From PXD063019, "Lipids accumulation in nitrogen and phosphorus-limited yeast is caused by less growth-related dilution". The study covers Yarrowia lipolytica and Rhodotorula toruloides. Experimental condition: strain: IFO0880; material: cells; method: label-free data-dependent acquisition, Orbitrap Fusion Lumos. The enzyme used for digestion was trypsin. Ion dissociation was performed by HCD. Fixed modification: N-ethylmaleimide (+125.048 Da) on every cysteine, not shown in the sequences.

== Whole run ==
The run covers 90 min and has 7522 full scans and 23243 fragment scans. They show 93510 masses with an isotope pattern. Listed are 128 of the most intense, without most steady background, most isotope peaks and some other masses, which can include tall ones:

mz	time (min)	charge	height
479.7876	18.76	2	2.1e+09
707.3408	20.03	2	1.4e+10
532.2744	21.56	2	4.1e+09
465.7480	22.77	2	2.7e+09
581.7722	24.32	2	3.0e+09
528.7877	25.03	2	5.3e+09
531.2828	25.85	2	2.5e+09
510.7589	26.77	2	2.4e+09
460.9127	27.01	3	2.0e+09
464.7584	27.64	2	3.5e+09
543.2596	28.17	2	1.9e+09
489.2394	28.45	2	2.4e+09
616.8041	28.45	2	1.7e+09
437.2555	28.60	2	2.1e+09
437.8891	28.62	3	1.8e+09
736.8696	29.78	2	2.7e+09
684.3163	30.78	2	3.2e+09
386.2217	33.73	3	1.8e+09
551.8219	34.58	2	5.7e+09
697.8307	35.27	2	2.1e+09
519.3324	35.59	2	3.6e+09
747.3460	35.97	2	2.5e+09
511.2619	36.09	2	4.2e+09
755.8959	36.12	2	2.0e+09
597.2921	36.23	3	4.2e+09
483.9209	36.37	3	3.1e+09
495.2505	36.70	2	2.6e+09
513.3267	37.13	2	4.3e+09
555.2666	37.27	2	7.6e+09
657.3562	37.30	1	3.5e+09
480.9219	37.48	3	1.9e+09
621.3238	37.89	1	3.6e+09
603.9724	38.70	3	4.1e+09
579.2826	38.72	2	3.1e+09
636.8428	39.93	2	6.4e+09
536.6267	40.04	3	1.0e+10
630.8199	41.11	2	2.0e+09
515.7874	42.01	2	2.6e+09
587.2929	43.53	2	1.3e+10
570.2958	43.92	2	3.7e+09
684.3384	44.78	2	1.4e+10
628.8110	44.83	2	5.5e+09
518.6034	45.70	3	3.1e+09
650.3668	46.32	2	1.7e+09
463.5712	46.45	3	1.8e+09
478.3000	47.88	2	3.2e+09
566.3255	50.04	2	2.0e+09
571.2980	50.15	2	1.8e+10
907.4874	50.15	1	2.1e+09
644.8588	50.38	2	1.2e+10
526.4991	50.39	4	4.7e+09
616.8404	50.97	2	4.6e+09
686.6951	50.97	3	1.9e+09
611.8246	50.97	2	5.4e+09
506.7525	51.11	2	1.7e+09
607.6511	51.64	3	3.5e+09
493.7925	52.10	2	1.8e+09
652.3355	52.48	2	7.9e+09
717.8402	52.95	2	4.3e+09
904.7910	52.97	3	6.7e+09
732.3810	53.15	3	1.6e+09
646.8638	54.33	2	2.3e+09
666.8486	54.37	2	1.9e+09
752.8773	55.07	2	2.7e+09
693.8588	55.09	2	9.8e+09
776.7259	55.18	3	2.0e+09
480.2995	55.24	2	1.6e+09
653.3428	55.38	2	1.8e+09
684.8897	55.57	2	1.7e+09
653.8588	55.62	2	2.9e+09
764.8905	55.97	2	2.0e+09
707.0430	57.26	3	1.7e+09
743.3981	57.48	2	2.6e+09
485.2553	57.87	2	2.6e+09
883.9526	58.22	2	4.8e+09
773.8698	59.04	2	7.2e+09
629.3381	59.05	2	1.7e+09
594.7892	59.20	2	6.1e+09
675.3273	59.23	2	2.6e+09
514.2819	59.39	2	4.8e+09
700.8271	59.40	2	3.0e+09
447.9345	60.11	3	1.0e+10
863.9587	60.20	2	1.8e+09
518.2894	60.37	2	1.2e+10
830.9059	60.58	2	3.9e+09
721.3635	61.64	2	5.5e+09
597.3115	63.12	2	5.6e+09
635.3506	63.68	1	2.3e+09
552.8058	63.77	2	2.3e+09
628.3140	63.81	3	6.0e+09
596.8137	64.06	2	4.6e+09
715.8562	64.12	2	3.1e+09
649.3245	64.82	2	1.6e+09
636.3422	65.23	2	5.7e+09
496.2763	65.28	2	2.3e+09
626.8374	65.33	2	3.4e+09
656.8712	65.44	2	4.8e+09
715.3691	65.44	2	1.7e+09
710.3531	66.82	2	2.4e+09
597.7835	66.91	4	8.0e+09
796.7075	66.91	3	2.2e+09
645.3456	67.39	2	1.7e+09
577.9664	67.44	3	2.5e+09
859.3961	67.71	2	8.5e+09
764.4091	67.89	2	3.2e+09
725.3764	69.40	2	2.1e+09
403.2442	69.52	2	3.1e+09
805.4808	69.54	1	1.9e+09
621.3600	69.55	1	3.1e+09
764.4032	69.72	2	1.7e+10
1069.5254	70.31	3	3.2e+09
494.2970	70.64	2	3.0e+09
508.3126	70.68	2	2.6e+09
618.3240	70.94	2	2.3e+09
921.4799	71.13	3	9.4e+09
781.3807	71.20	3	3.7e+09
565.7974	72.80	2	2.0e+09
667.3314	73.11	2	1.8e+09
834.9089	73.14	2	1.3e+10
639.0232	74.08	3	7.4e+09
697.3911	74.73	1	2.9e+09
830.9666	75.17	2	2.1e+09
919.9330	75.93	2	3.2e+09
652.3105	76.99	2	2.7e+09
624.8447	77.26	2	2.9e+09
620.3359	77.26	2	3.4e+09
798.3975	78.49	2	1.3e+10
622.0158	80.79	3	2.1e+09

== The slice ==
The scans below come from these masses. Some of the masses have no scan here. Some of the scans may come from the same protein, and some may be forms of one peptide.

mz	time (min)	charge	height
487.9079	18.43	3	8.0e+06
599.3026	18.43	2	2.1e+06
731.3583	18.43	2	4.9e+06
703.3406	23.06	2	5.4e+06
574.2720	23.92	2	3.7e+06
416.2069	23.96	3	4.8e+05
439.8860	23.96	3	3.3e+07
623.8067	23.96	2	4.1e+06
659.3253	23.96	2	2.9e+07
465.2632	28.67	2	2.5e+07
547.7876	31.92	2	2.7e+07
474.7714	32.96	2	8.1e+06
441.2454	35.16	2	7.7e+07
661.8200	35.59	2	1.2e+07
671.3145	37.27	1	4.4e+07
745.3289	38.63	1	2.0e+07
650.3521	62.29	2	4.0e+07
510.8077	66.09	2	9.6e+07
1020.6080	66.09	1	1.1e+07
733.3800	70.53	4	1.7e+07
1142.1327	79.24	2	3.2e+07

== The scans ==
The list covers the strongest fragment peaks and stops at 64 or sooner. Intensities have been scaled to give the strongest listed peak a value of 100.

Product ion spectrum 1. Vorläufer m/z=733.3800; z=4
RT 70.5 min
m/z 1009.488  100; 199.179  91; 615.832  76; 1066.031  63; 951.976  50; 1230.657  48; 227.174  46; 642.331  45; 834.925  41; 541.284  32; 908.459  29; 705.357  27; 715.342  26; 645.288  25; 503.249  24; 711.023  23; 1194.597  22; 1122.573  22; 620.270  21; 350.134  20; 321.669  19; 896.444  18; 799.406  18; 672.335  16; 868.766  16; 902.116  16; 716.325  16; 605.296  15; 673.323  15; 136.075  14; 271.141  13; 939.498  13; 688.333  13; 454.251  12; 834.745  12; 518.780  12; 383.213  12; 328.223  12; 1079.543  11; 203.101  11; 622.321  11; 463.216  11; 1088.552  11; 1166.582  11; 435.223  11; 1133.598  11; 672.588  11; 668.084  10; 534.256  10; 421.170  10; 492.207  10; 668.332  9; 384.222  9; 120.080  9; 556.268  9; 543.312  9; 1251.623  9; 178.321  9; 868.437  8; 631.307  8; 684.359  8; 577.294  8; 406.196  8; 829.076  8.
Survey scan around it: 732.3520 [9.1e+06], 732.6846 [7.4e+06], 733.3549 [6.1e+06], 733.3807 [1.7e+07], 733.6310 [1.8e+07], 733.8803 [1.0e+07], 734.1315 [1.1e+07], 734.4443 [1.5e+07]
Sequence: LITTNGSLLDSFAETHPPPPSITSAAHR
P(correct): 99%
Annotation: F immonium at 120.080; a2 at 199.179; internal TT at 203.101; b2 at 227.174; y6^2 at 321.669; b3 at 328.223; internal DSF at 350.134; y3 at 383.213; internal DSFA at 421.170; y4 at 454.251; internal LDSF at 463.216; y10^2 at 518.780; y5 at 541.284; b5 at 543.312; y12^2 at 615.832; y6 at 642.331; y19^3 at 673.323; y13^2 at 684.359; y20^3 at 711.023; y15^2 at 799.406; y24^3 at 834.745; y16^2 at 834.925; y25^3 at 868.437; y25^3 iso1 at 868.766; y26^3 at 902.116; y17^2 at 908.459; y9 at 939.498; y18^2 at 951.976; y19^2 at 1009.488; y20^2 at 1066.031; b21-H2O^2 at 1079.543; b21^2 at 1088.552; y21^2 at 1122.573; y11 at 1133.598; y23^2 at 1194.597; y12 at 1230.657; y24^2 at 1251.623

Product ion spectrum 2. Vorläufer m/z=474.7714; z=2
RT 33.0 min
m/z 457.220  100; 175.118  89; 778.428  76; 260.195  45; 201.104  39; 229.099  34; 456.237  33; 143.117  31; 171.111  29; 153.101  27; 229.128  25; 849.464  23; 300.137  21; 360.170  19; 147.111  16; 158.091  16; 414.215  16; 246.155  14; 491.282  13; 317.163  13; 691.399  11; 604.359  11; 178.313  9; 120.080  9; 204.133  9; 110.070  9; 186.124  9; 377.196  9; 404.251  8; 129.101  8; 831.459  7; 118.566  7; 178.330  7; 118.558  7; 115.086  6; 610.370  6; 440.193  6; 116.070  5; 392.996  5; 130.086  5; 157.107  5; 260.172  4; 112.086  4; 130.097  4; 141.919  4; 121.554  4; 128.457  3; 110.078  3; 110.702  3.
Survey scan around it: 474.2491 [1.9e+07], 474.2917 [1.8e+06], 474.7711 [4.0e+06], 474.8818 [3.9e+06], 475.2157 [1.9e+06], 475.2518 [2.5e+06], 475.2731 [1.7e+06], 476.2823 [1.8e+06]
Sequence: VASSLSSIGK
P(correct): 99%
Annotation: y1-H2O at 129.101; y1-NH3 at 130.086; a2 at 143.117; y1 at 147.111; b2-H2O at 153.101; b2 at 171.111; y2-H2O at 186.124; y2 at 204.133; y4 at 404.251; y5 at 491.282; y6 at 604.359; y7 at 691.399; y8 at 778.428; y9-H2O at 831.459; y9 at 849.464

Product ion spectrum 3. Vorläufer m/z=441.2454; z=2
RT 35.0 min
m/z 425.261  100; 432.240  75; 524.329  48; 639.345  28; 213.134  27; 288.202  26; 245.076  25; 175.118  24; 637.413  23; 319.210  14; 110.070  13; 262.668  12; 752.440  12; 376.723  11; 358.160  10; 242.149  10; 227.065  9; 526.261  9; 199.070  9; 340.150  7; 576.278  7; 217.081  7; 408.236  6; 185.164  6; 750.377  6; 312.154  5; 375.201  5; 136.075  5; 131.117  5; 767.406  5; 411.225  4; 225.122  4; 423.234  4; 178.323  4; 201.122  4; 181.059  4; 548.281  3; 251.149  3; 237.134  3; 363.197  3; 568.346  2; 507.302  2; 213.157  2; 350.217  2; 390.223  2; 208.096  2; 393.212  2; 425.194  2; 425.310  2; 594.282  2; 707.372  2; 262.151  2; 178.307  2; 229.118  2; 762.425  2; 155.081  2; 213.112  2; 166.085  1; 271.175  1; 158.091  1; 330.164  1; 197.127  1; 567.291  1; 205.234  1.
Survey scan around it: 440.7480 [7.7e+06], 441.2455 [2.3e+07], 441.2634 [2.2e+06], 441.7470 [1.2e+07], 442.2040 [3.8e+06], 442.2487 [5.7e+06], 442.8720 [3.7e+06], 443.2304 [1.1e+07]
Sequence: EDLVHIR
P(correct): 99%
Annotation: H immonium at 110.070; y1-NH3 at 158.091; y1 at 175.118; internal LV-CO at 185.164; internal DL-CO at 201.122; internal LV at 213.157; a2 at 217.081; b2-H2O at 227.065; internal DL at 229.118; internal VH at 237.134; b2 at 245.076; internal HI at 251.149; y4^2 at 262.668; y2-NH3 at 271.175; y2 at 288.202; y5^2 at 319.210; a3 at 330.164; b3-H2O at 340.150; internal LVH at 350.217; b3 at 358.160; y6^2 at 376.723; y3-NH3 at 408.236; y3 at 425.261; precursor-H2O^2 at 432.240; y4-NH3 at 507.302; y4 at 524.329; b5-H2O at 576.278; b5 at 594.282; y5 at 637.413; b6 at 707.372; y6 at 752.440

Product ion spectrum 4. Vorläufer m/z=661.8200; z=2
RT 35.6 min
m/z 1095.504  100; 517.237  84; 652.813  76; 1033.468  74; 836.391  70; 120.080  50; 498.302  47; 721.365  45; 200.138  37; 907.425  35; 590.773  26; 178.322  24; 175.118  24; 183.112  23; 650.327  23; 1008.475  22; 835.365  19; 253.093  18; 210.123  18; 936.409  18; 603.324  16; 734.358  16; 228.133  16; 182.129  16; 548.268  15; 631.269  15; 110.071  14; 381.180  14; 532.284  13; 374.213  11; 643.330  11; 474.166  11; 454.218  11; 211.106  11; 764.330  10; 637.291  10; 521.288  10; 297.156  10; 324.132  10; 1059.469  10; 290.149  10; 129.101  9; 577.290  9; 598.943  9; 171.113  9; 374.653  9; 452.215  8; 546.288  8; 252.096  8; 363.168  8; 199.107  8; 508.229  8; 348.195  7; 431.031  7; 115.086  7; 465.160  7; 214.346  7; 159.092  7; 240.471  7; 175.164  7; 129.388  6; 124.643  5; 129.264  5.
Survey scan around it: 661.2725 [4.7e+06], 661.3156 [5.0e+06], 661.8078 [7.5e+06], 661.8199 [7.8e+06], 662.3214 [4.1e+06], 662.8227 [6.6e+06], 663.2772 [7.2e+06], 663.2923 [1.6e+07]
Sequence: QVSTADAEQFAR
P(correct): 99%
Annotation: F immonium at 120.080; y1 at 175.118; a2 at 200.138; b2-H2O at 210.123; b2-NH3 at 211.106; b2 at 228.133; b3-H2O at 297.156; y8^2 at 454.218; y4 at 521.288; y5 at 650.327; precursor-H2O^2 at 652.813; y6 at 721.365; y7 at 836.391; y8 at 907.425; y9 at 1008.475; b10-H2O at 1059.469; y10 at 1095.504

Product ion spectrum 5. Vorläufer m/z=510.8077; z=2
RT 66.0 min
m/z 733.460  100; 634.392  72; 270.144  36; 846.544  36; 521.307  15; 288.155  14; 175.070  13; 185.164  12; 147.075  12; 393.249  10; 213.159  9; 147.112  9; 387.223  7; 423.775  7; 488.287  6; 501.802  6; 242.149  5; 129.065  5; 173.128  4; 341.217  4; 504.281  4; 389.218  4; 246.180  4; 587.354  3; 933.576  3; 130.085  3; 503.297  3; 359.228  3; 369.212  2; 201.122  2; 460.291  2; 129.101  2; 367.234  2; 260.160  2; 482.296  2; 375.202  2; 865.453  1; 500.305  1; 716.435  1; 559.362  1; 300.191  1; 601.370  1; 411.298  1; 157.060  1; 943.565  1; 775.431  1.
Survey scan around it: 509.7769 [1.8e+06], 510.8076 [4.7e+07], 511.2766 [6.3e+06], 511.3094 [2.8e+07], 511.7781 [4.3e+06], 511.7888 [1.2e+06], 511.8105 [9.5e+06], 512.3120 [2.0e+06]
Sequence: SSIVLQFVK
P(correct): 99%
Annotation: y1-H2O at 129.101; y1-NH3 at 130.085; a2 at 147.075; y1 at 147.112; b2-H2O at 157.060; internal SI-CO at 173.128; b2 at 175.070; internal IV-CO at 185.164; internal SI at 201.122; internal IV at 213.159; internal LQ at 242.149; y2 at 246.180; a3 at 260.160; b3-H2O at 270.144; b3 at 288.155; internal SIV at 300.191; internal VLQ at 341.217; a4 at 359.228; y6^2 at 367.234; b4-H2O at 369.212; internal QFV at 375.202; b4 at 387.223; internal LQF at 389.218; y3 at 393.249; y7^2 at 423.775; b5-H2O at 482.296; internal VLQF at 488.287; b5 at 500.305; precursor-H2O^2 at 501.802; y4-H2O at 503.297; y4-NH3 at 504.281; y4 at 521.307; y5 at 634.392; y6-NH3 at 716.435; y6 at 733.460; b7 at 775.431; y7 at 846.544; y8 at 933.576

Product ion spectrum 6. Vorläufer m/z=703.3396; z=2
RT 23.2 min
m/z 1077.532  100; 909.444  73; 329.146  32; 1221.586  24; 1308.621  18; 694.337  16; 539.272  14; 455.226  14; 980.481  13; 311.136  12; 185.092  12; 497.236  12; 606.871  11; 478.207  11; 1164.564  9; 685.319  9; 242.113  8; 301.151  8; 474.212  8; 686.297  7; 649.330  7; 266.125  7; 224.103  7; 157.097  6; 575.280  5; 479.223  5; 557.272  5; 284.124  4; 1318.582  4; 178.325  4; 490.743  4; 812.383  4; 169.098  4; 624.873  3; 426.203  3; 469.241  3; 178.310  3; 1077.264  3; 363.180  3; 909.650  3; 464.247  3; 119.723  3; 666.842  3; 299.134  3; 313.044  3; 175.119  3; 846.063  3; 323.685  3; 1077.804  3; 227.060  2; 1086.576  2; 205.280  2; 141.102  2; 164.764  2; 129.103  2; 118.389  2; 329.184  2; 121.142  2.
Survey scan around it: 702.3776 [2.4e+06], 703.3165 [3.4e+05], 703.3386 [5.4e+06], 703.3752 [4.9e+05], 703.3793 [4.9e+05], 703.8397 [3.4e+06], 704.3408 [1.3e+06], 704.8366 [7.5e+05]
Sequence: PSGSPAPYANSTTR
P(correct): 99%
Annotation: internal PA-CO at 141.102; a2 at 157.097; internal PA at 169.098; y1 at 175.119; b2 at 185.092; b3-H2O at 224.103; b3 at 242.113; a4 at 301.151; b4-H2O at 311.136; b4 at 329.146; b5 at 426.203; y8^2 at 455.226; y4 at 464.247; a6 at 469.241; b6-H2O at 479.223; y9^2 at 490.743; b6 at 497.236; y10^2 at 539.272; y6 at 649.330; precursor-H2O^2 at 694.337; y7 at 812.383; y8 at 909.444; y9 at 980.481; y10 at 1077.532; y11 at 1164.564; y12 at 1221.586; y13 at 1308.621

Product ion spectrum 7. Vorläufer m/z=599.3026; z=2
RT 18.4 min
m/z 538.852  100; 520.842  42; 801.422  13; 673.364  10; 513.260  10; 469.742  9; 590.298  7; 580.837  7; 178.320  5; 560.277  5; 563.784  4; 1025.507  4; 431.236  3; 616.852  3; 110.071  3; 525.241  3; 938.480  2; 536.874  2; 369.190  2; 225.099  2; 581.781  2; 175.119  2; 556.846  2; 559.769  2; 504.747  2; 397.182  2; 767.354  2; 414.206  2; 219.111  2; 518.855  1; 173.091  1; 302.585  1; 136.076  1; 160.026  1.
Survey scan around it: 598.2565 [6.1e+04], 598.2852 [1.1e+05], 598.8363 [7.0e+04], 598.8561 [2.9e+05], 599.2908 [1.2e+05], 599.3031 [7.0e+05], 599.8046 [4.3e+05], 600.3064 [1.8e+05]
Sequence: ATSHQLEQQR
P(correct): 99%
Annotation: H immonium at 110.071; b2 at 173.091; y1 at 175.119; a4 at 369.190; b4 at 397.182; y3-NH3 at 414.206; y3 at 431.236; y7^2 at 469.742; y8-NH3^2 at 504.747; y8^2 at 513.260; b5 at 525.241; y4 at 560.277; y9^2 at 563.784; precursor-H2O^2 at 590.298; y5 at 673.364; y6 at 801.422; y7 at 938.480; y8 at 1025.507

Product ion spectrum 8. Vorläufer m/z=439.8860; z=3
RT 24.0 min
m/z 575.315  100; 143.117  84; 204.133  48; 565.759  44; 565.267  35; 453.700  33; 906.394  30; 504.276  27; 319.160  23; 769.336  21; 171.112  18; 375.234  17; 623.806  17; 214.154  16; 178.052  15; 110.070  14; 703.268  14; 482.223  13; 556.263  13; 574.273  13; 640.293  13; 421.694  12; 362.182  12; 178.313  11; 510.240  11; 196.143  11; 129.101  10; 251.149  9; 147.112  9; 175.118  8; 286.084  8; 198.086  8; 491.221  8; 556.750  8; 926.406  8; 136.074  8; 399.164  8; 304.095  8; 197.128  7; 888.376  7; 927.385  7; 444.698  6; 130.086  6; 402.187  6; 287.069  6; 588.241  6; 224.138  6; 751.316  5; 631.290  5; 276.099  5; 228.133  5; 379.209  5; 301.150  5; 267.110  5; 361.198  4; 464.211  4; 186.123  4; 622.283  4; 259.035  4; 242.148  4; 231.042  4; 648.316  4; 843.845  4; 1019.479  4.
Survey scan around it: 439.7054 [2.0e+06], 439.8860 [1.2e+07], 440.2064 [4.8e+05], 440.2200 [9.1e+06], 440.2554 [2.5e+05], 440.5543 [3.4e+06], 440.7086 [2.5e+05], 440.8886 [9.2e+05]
Sequence: AVQIHESAYDGK
P(correct): 99%
Annotation: H immonium at 110.070; y1-H2O at 129.101; y1-NH3 at 130.086; Y immonium at 136.074; a2 at 143.117; y1 at 147.112; b2 at 171.112; y2-H2O at 186.123; y2 at 204.133; internal QI-CO at 214.154; internal VQ at 228.133; internal QI at 242.148; internal IH at 251.149; internal HE at 267.110; y3-H2O at 301.150; y3 at 319.160; internal QIH at 379.209; y8-H2O^2 at 444.698; y8^2 at 453.700; y4-H2O at 464.211; y4 at 482.223; y9^2 at 510.240; y10-H2O^2 at 565.267; y10-NH3^2 at 565.759; y10^2 at 574.273; y6-H2O at 622.283; y11^2 at 623.806; y6 at 640.293; y7 at 769.336; y8-H2O at 888.376; y8 at 906.394; y9 at 1019.479

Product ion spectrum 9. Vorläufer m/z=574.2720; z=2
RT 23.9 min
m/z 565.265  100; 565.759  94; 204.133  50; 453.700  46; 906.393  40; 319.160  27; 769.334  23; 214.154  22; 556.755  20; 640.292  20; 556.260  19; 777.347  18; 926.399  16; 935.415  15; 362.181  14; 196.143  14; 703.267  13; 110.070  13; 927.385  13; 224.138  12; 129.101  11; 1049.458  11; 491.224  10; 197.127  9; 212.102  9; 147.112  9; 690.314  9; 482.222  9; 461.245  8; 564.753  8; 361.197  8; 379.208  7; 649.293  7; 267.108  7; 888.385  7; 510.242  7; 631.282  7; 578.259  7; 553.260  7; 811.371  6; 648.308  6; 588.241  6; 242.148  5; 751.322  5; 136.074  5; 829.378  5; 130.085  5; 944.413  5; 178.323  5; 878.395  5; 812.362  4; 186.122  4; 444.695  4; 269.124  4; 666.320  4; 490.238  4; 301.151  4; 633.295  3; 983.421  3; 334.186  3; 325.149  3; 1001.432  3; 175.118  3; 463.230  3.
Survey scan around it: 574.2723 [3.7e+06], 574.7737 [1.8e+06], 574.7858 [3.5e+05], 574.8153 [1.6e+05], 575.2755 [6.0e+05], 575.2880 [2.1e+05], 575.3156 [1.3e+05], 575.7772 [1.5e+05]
Against scan 8, this peptide measures about 170.11 Da lighter. Shared peaks include scan 8's y2, y3, y4, y6, y7, y8, y8^2 and y9^2.
Sequence: QIHESAYDGK
P(correct): 99%
Annotation: H immonium at 110.070; y1-H2O at 129.101; y1-NH3 at 130.085; Y immonium at 136.074; y1 at 147.112; y2-H2O at 186.122; y2 at 204.133; a2 at 214.154; b2-H2O at 224.138; b2 at 242.148; internal HE at 267.108; y3-H2O at 301.151; y3 at 319.160; b6-NH3^2 at 325.149; b3-H2O at 361.197; b3-NH3 at 362.181; b3 at 379.208; y8-H2O^2 at 444.695; y8^2 at 453.700; y4 at 482.222; b4-H2O at 490.238; b4-NH3 at 491.224; y9^2 at 510.242; y5 at 553.260; precursor-H2O^2 at 565.265; precursor-NH3^2 at 565.759; b5-NH3 at 578.259; y6 at 640.292; b6-H2O at 648.308; b6-NH3 at 649.293; b6 at 666.320; y7-H2O at 751.322; y7 at 769.334; b7-H2O at 811.371; b7-NH3 at 812.362; b7 at 829.378; y8-H2O at 888.385; y8 at 906.393; b8-H2O at 926.399; b8-NH3 at 927.385; b8 at 944.413; b9-H2O at 983.421; b9 at 1001.432

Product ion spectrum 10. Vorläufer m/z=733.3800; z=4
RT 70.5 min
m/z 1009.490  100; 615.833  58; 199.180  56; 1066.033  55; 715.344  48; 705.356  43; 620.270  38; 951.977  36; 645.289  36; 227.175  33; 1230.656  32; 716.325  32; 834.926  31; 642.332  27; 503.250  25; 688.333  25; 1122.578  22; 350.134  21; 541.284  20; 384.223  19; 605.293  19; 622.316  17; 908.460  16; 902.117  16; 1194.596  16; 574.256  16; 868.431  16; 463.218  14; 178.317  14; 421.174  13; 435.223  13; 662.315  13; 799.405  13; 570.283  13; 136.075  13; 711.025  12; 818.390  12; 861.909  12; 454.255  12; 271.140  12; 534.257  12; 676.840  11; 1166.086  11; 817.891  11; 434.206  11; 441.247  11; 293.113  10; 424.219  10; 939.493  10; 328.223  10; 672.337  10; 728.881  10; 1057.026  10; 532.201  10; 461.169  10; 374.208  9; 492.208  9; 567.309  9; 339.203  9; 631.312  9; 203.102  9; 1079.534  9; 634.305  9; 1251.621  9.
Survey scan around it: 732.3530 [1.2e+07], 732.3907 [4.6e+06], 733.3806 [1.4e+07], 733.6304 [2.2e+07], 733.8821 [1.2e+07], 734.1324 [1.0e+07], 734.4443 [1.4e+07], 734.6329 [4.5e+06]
Same precursor as scan 1 and at about the same time. Shared peaks include scan 1's y19^2, y20^2, y20^3, y21^2, y23^2, y24^2, y25^3 and y26^3.
Sequence: LITTNGSLLDSFAETHPPPPSITSAAHR
P(correct): 99%
Annotation: a2 at 199.180; internal TT at 203.102; b2 at 227.175; b3 at 328.223; internal DSF at 350.134; internal DSFA at 421.174; y4 at 454.255; internal LDSF at 463.218; y5 at 541.284; y11^2 at 567.309; y12^2 at 615.833; y6 at 642.332; y26^4 at 676.840; y20^3 at 711.025; precursor-H2O^4 at 728.881; y15^2 at 799.405; y16^2 at 834.926; y25^3 at 868.431; y26^3 at 902.117; y17^2 at 908.460; y9 at 939.493; y18^2 at 951.977; y19^2 at 1009.490; y20-H2O^2 at 1057.026; y20^2 at 1066.033; b21-H2O^2 at 1079.534; y21^2 at 1122.578; y22^2 at 1166.086; y23^2 at 1194.596; y12 at 1230.656; y24^2 at 1251.621

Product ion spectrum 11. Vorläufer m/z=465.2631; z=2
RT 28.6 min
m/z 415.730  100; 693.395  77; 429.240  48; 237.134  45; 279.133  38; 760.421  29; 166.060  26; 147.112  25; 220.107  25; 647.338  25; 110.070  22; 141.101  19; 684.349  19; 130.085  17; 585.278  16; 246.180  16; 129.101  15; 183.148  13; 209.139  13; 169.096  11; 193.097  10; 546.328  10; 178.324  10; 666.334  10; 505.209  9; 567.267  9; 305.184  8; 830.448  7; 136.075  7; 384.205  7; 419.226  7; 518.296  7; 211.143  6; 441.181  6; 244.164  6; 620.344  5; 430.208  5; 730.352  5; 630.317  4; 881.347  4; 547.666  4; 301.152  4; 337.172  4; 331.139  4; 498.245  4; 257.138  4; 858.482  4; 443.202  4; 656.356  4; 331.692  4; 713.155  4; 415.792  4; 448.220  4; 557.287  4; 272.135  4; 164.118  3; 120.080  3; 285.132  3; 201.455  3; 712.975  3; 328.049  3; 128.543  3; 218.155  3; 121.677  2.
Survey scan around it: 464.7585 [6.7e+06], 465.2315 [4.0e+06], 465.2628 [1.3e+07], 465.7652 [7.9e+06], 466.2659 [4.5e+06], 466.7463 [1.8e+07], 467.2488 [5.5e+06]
Sequence: VHFNSVVK
P(correct): 99%
Annotation: H immonium at 110.070; F immonium at 120.080; y1-H2O at 129.101; y1-NH3 at 130.085; y1 at 147.112; a2 at 209.139; b2 at 237.134; y2 at 246.180; internal HF-CO at 257.138; internal HF at 285.132; internal NSV at 301.152; b3 at 384.205; y7^2 at 415.730; internal FNSV at 448.220; b4 at 498.245; y5 at 546.328; a5 at 557.287; b5-H2O at 567.267; b5 at 585.278; a6 at 656.356; b6-H2O at 666.334; b6 at 684.349; y6 at 693.395; y7 at 830.448
Apparently also in the isolation window: APLEVNTGK, charge 2, m/z 464.76; its peaks: b2 at 169.096; y3 at 305.184; y4 at 419.226; y5 at 518.296; y6 at 647.338; y7 at 760.421

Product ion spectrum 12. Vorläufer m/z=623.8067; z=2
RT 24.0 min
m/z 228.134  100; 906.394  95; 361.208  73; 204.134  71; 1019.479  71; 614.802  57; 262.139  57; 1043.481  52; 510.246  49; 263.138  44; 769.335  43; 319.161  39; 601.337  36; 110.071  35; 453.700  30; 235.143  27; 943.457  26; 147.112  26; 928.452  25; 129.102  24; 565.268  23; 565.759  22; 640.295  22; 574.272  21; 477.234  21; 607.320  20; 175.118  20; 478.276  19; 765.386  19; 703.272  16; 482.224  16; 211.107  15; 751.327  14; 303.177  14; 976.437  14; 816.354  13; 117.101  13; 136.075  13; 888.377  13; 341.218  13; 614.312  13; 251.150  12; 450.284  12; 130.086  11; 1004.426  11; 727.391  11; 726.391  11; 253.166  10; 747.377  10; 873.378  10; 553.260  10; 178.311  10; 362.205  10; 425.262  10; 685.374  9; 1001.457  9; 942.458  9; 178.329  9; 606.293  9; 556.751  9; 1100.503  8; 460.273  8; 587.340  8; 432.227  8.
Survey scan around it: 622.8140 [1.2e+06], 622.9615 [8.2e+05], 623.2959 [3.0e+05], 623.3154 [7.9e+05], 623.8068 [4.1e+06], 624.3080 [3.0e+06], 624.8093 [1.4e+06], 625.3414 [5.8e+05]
Compared with scan 8, the neutral mass is about 71.04 Da lighter. The two peak together, so the shorter may have broken off the longer in the ion source. The peaks in common include that scan's y4, y6, y7, y8, y8^2, y9, y9^2 and y10^2.
Sequence: VQIHESAYDGK
P(correct): 99%
Annotation: H immonium at 110.071; y1-H2O at 129.102; y1-NH3 at 130.086; Y immonium at 136.075; y1 at 147.112; y2 at 204.134; b2-NH3 at 211.107; b2 at 228.134; internal IH at 251.150; y3 at 319.161; b3 at 341.218; a4 at 450.284; y8^2 at 453.700; b4 at 478.276; y4 at 482.224; y9^2 at 510.246; y5 at 553.260; y10-H2O^2 at 565.268; y10-NH3^2 at 565.759; y10^2 at 574.272; b5 at 607.320; precursor-H2O^2 at 614.802; y6 at 640.295; b7-H2O at 747.377; y7-H2O at 751.327; b7 at 765.386; y7 at 769.335; y8-H2O at 888.377; y8 at 906.394; b8 at 928.452; y9 at 1019.479; b9 at 1043.481; b10 at 1100.503

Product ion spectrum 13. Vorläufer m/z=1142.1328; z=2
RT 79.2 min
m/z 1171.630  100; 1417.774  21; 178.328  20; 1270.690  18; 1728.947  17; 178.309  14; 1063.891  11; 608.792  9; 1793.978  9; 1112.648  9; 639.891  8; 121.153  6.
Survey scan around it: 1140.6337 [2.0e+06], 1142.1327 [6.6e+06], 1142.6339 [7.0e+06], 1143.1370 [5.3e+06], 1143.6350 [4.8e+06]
Sequence: LLAQEPTLFVPPSSTAAAASAIK
P(correct): 60%
Annotation: b10 at 1112.648; y13 at 1171.630; y14 at 1270.690; y15 at 1417.774; y18 at 1728.947

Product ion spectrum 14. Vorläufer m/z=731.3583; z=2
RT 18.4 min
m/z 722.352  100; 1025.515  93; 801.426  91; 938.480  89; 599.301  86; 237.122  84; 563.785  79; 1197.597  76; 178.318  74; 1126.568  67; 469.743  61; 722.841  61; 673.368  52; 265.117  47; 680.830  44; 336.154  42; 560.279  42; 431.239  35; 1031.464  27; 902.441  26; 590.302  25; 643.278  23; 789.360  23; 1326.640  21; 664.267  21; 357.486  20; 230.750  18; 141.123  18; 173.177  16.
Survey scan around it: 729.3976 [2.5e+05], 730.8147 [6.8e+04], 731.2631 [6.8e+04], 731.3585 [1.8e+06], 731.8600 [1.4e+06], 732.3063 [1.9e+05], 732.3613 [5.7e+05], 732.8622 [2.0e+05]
Relative to scan 7, this peptide measures about 264.11 Da heavier. The two peak together, so the shorter may have broken off the longer in the ion source. The peaks in common include scan 7's y3, y4, y5, y6, y7, y7^2, y8 and y9^2. Shifted by that mass: that scan's b5 to 789.360 (b7 here).
Sequence: TYATSHQLEQQR
P(correct): 99%
Annotation: a2 at 237.122; b2 at 265.117; b3 at 336.154; y3 at 431.239; y7^2 at 469.743; y4 at 560.279; y9^2 at 563.785; y10-H2O^2 at 590.302; y10^2 at 599.301; b6-H2O at 643.278; y5 at 673.368; y11^2 at 680.830; precursor-H2O^2 at 722.352; precursor-NH3^2 at 722.841; b7 at 789.360; y6 at 801.426; b8 at 902.441; y7 at 938.480; y8 at 1025.515; b9 at 1031.464; y9 at 1126.568; y10 at 1197.597

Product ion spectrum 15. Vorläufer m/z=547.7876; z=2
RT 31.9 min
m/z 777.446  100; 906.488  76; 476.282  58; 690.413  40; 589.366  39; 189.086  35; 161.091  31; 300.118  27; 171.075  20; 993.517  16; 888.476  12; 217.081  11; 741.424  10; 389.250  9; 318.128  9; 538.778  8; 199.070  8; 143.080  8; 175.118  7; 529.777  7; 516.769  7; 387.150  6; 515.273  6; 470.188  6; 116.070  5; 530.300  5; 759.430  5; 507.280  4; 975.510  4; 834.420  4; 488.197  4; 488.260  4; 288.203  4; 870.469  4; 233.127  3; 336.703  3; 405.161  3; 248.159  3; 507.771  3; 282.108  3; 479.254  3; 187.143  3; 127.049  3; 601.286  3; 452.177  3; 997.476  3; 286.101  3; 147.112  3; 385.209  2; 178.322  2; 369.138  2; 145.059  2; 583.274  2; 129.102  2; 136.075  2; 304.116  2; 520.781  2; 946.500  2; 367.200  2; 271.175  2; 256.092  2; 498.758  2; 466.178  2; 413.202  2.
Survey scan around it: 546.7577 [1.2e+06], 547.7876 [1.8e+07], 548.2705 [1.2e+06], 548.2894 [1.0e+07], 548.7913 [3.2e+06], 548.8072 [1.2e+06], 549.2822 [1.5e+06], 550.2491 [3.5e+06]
Sequence: TSESTISTLR
P(correct): 99%
Annotation: a2 at 161.091; b2-H2O at 171.075; y1 at 175.118; b2 at 189.086; internal SE-H2O at 199.070; internal SE at 217.081; y2-NH3 at 271.175; y2 at 288.203; b3-H2O at 300.118; b3 at 318.128; y6-H2O^2 at 336.703; b4-H2O at 387.150; y3 at 389.250; b4 at 405.161; y4 at 476.282; b5-H2O at 488.197; y9-H2O^2 at 488.260; precursor-H2O^2 at 538.778; y5 at 589.366; b6-H2O at 601.286; y6 at 690.413; y7-H2O at 759.430; y7 at 777.446; y8-H2O at 888.476; y8 at 906.488; y9-H2O at 975.510; y9 at 993.517

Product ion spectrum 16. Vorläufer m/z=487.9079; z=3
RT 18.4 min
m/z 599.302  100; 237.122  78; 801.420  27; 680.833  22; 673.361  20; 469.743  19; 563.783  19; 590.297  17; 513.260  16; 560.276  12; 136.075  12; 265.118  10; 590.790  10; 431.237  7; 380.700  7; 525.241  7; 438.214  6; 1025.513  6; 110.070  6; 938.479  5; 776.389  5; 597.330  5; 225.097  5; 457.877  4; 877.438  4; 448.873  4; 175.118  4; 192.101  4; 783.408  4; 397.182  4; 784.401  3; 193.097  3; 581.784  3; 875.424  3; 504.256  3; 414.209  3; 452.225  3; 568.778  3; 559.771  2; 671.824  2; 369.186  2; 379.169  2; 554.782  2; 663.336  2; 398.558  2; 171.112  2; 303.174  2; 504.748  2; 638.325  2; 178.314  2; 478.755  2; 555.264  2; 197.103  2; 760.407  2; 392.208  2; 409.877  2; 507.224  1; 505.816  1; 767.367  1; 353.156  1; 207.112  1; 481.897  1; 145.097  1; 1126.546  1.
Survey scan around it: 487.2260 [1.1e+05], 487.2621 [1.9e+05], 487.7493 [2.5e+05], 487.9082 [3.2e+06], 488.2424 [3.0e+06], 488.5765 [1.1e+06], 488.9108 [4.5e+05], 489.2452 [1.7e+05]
The same neutral mass as scan 14, in a different charge state and at about the same time. The peaks in common include that scan's y5, y6, y7, y7^2, y8, y9^2, y10^2 and y11^2.
Sequence: TYATSHQLEQQR
P(correct): 99%
Annotation: H immonium at 110.070; Y immonium at 136.075; y1 at 175.118; internal SH-CO at 197.103; internal SH at 225.097; a2 at 237.122; b2 at 265.118; y2 at 303.174; internal SHQ at 353.156; y6-H2O^2 at 392.208; internal ATSH at 397.182; y3-NH3 at 414.209; y3 at 431.237; y7^2 at 469.743; y8-H2O^2 at 504.256; y8-NH3^2 at 504.748; y8^2 at 513.260; y9-H2O^2 at 554.782; y4 at 560.276; y9^2 at 563.783; y10-H2O^2 at 590.297; y10-NH3^2 at 590.790; y10^2 at 599.302; y11-H2O^2 at 671.824; y5 at 673.361; y11^2 at 680.833; y6-H2O at 783.408; y6-NH3 at 784.401; y6 at 801.420; y7 at 938.479; y8 at 1025.513

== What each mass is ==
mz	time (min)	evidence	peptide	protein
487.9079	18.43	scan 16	TYATSHQLEQQR	Uncharacterized protein (A0A0K3CHH2)
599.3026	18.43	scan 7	ATSHQLEQQR	Uncharacterized protein (A0A0K3CHH2)
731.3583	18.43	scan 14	TYATSHQLEQQR	Uncharacterized protein (A0A0K3CHH2)
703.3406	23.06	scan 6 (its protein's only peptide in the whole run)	PSGSPAPYANSTTR	FYVE zinc finger-domain containing protein (A0A2T0A781) (rests on one peptide)
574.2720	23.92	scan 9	QIHESAYDGK	asparagine synthase (glutamine-hydrolyzing) (A0A2T0A6F3)
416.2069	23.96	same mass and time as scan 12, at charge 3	VQIHESAYDGK	asparagine synthase (glutamine-hydrolyzing) (A0A2T0A6F3)
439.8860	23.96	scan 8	AVQIHESAYDGK	asparagine synthase (glutamine-hydrolyzing) (A0A2T0A6F3)
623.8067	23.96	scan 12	VQIHESAYDGK	asparagine synthase (glutamine-hydrolyzing) (A0A2T0A6F3)
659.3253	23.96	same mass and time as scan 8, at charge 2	AVQIHESAYDGK	asparagine synthase (glutamine-hydrolyzing) (A0A2T0A6F3)
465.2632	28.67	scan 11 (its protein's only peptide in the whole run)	VHFNSVVK	Uncharacterized protein (A0A0K3CED9) (rests on one peptide)
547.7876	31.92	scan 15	TSESTISTLR	Uncharacterized protein (A0A0K3CHH2)
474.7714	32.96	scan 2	VASSLSSIGK	Putative nucleus protein (A0A0K3CMQ2)
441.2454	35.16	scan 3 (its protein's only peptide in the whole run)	EDLVHIR	BY PROTMAP: gi|342319153|gb|EGU11103.1| VHS domain-containing protein [Rhodotorula glutinis ATCC 204091] (A0A0K3CQX8) (rests on one peptide)
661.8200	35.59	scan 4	QVSTADAEQFAR	GTP-binding protein RAB5 (A0A0K3CLP3)
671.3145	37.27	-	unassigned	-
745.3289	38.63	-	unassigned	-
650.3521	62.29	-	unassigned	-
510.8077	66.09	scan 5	SSIVLQFVK	GTP-binding protein RAB5 (A0A0K3CLP3)
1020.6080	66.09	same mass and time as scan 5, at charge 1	SSIVLQFVK	GTP-binding protein RAB5 (A0A0K3CLP3)
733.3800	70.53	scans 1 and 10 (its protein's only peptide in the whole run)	LITTNGSLLDSFAETHPPPPSITSAAHR	Inositol phosphophingolipids phospholipase C (A0A2T0A507) (rests on one peptide)
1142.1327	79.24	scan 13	LLAQEPTLFVPPSSTAAAASAIK (uncertain)	Putative nucleus protein (A0A0K3CMQ2), if the peptide is right

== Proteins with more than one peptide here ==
- Scans 4 and 5: 2 peptides of GTP-binding protein RAB5 (FGENESH: predicted gene_13.270, A0A0K3CLP3). These scans cover residues 29-37 and 134-145 of its 211 residues.
- Scans 7, 14, 15 and 16: 3 peptides of Uncharacterized protein (FGENESH: predicted gene_8.84, A0A0K3CHH2). These scans cover residues 6-17 and 403-412 of its 783 residues.
- Scans 8, 9 and 12: 3 peptides of asparagine synthase (glutamine-hydrolyzing) (AAT19DRAFT_15137, A0A2T0A6F3). These scans cover residues 590-601 of its 605 residues.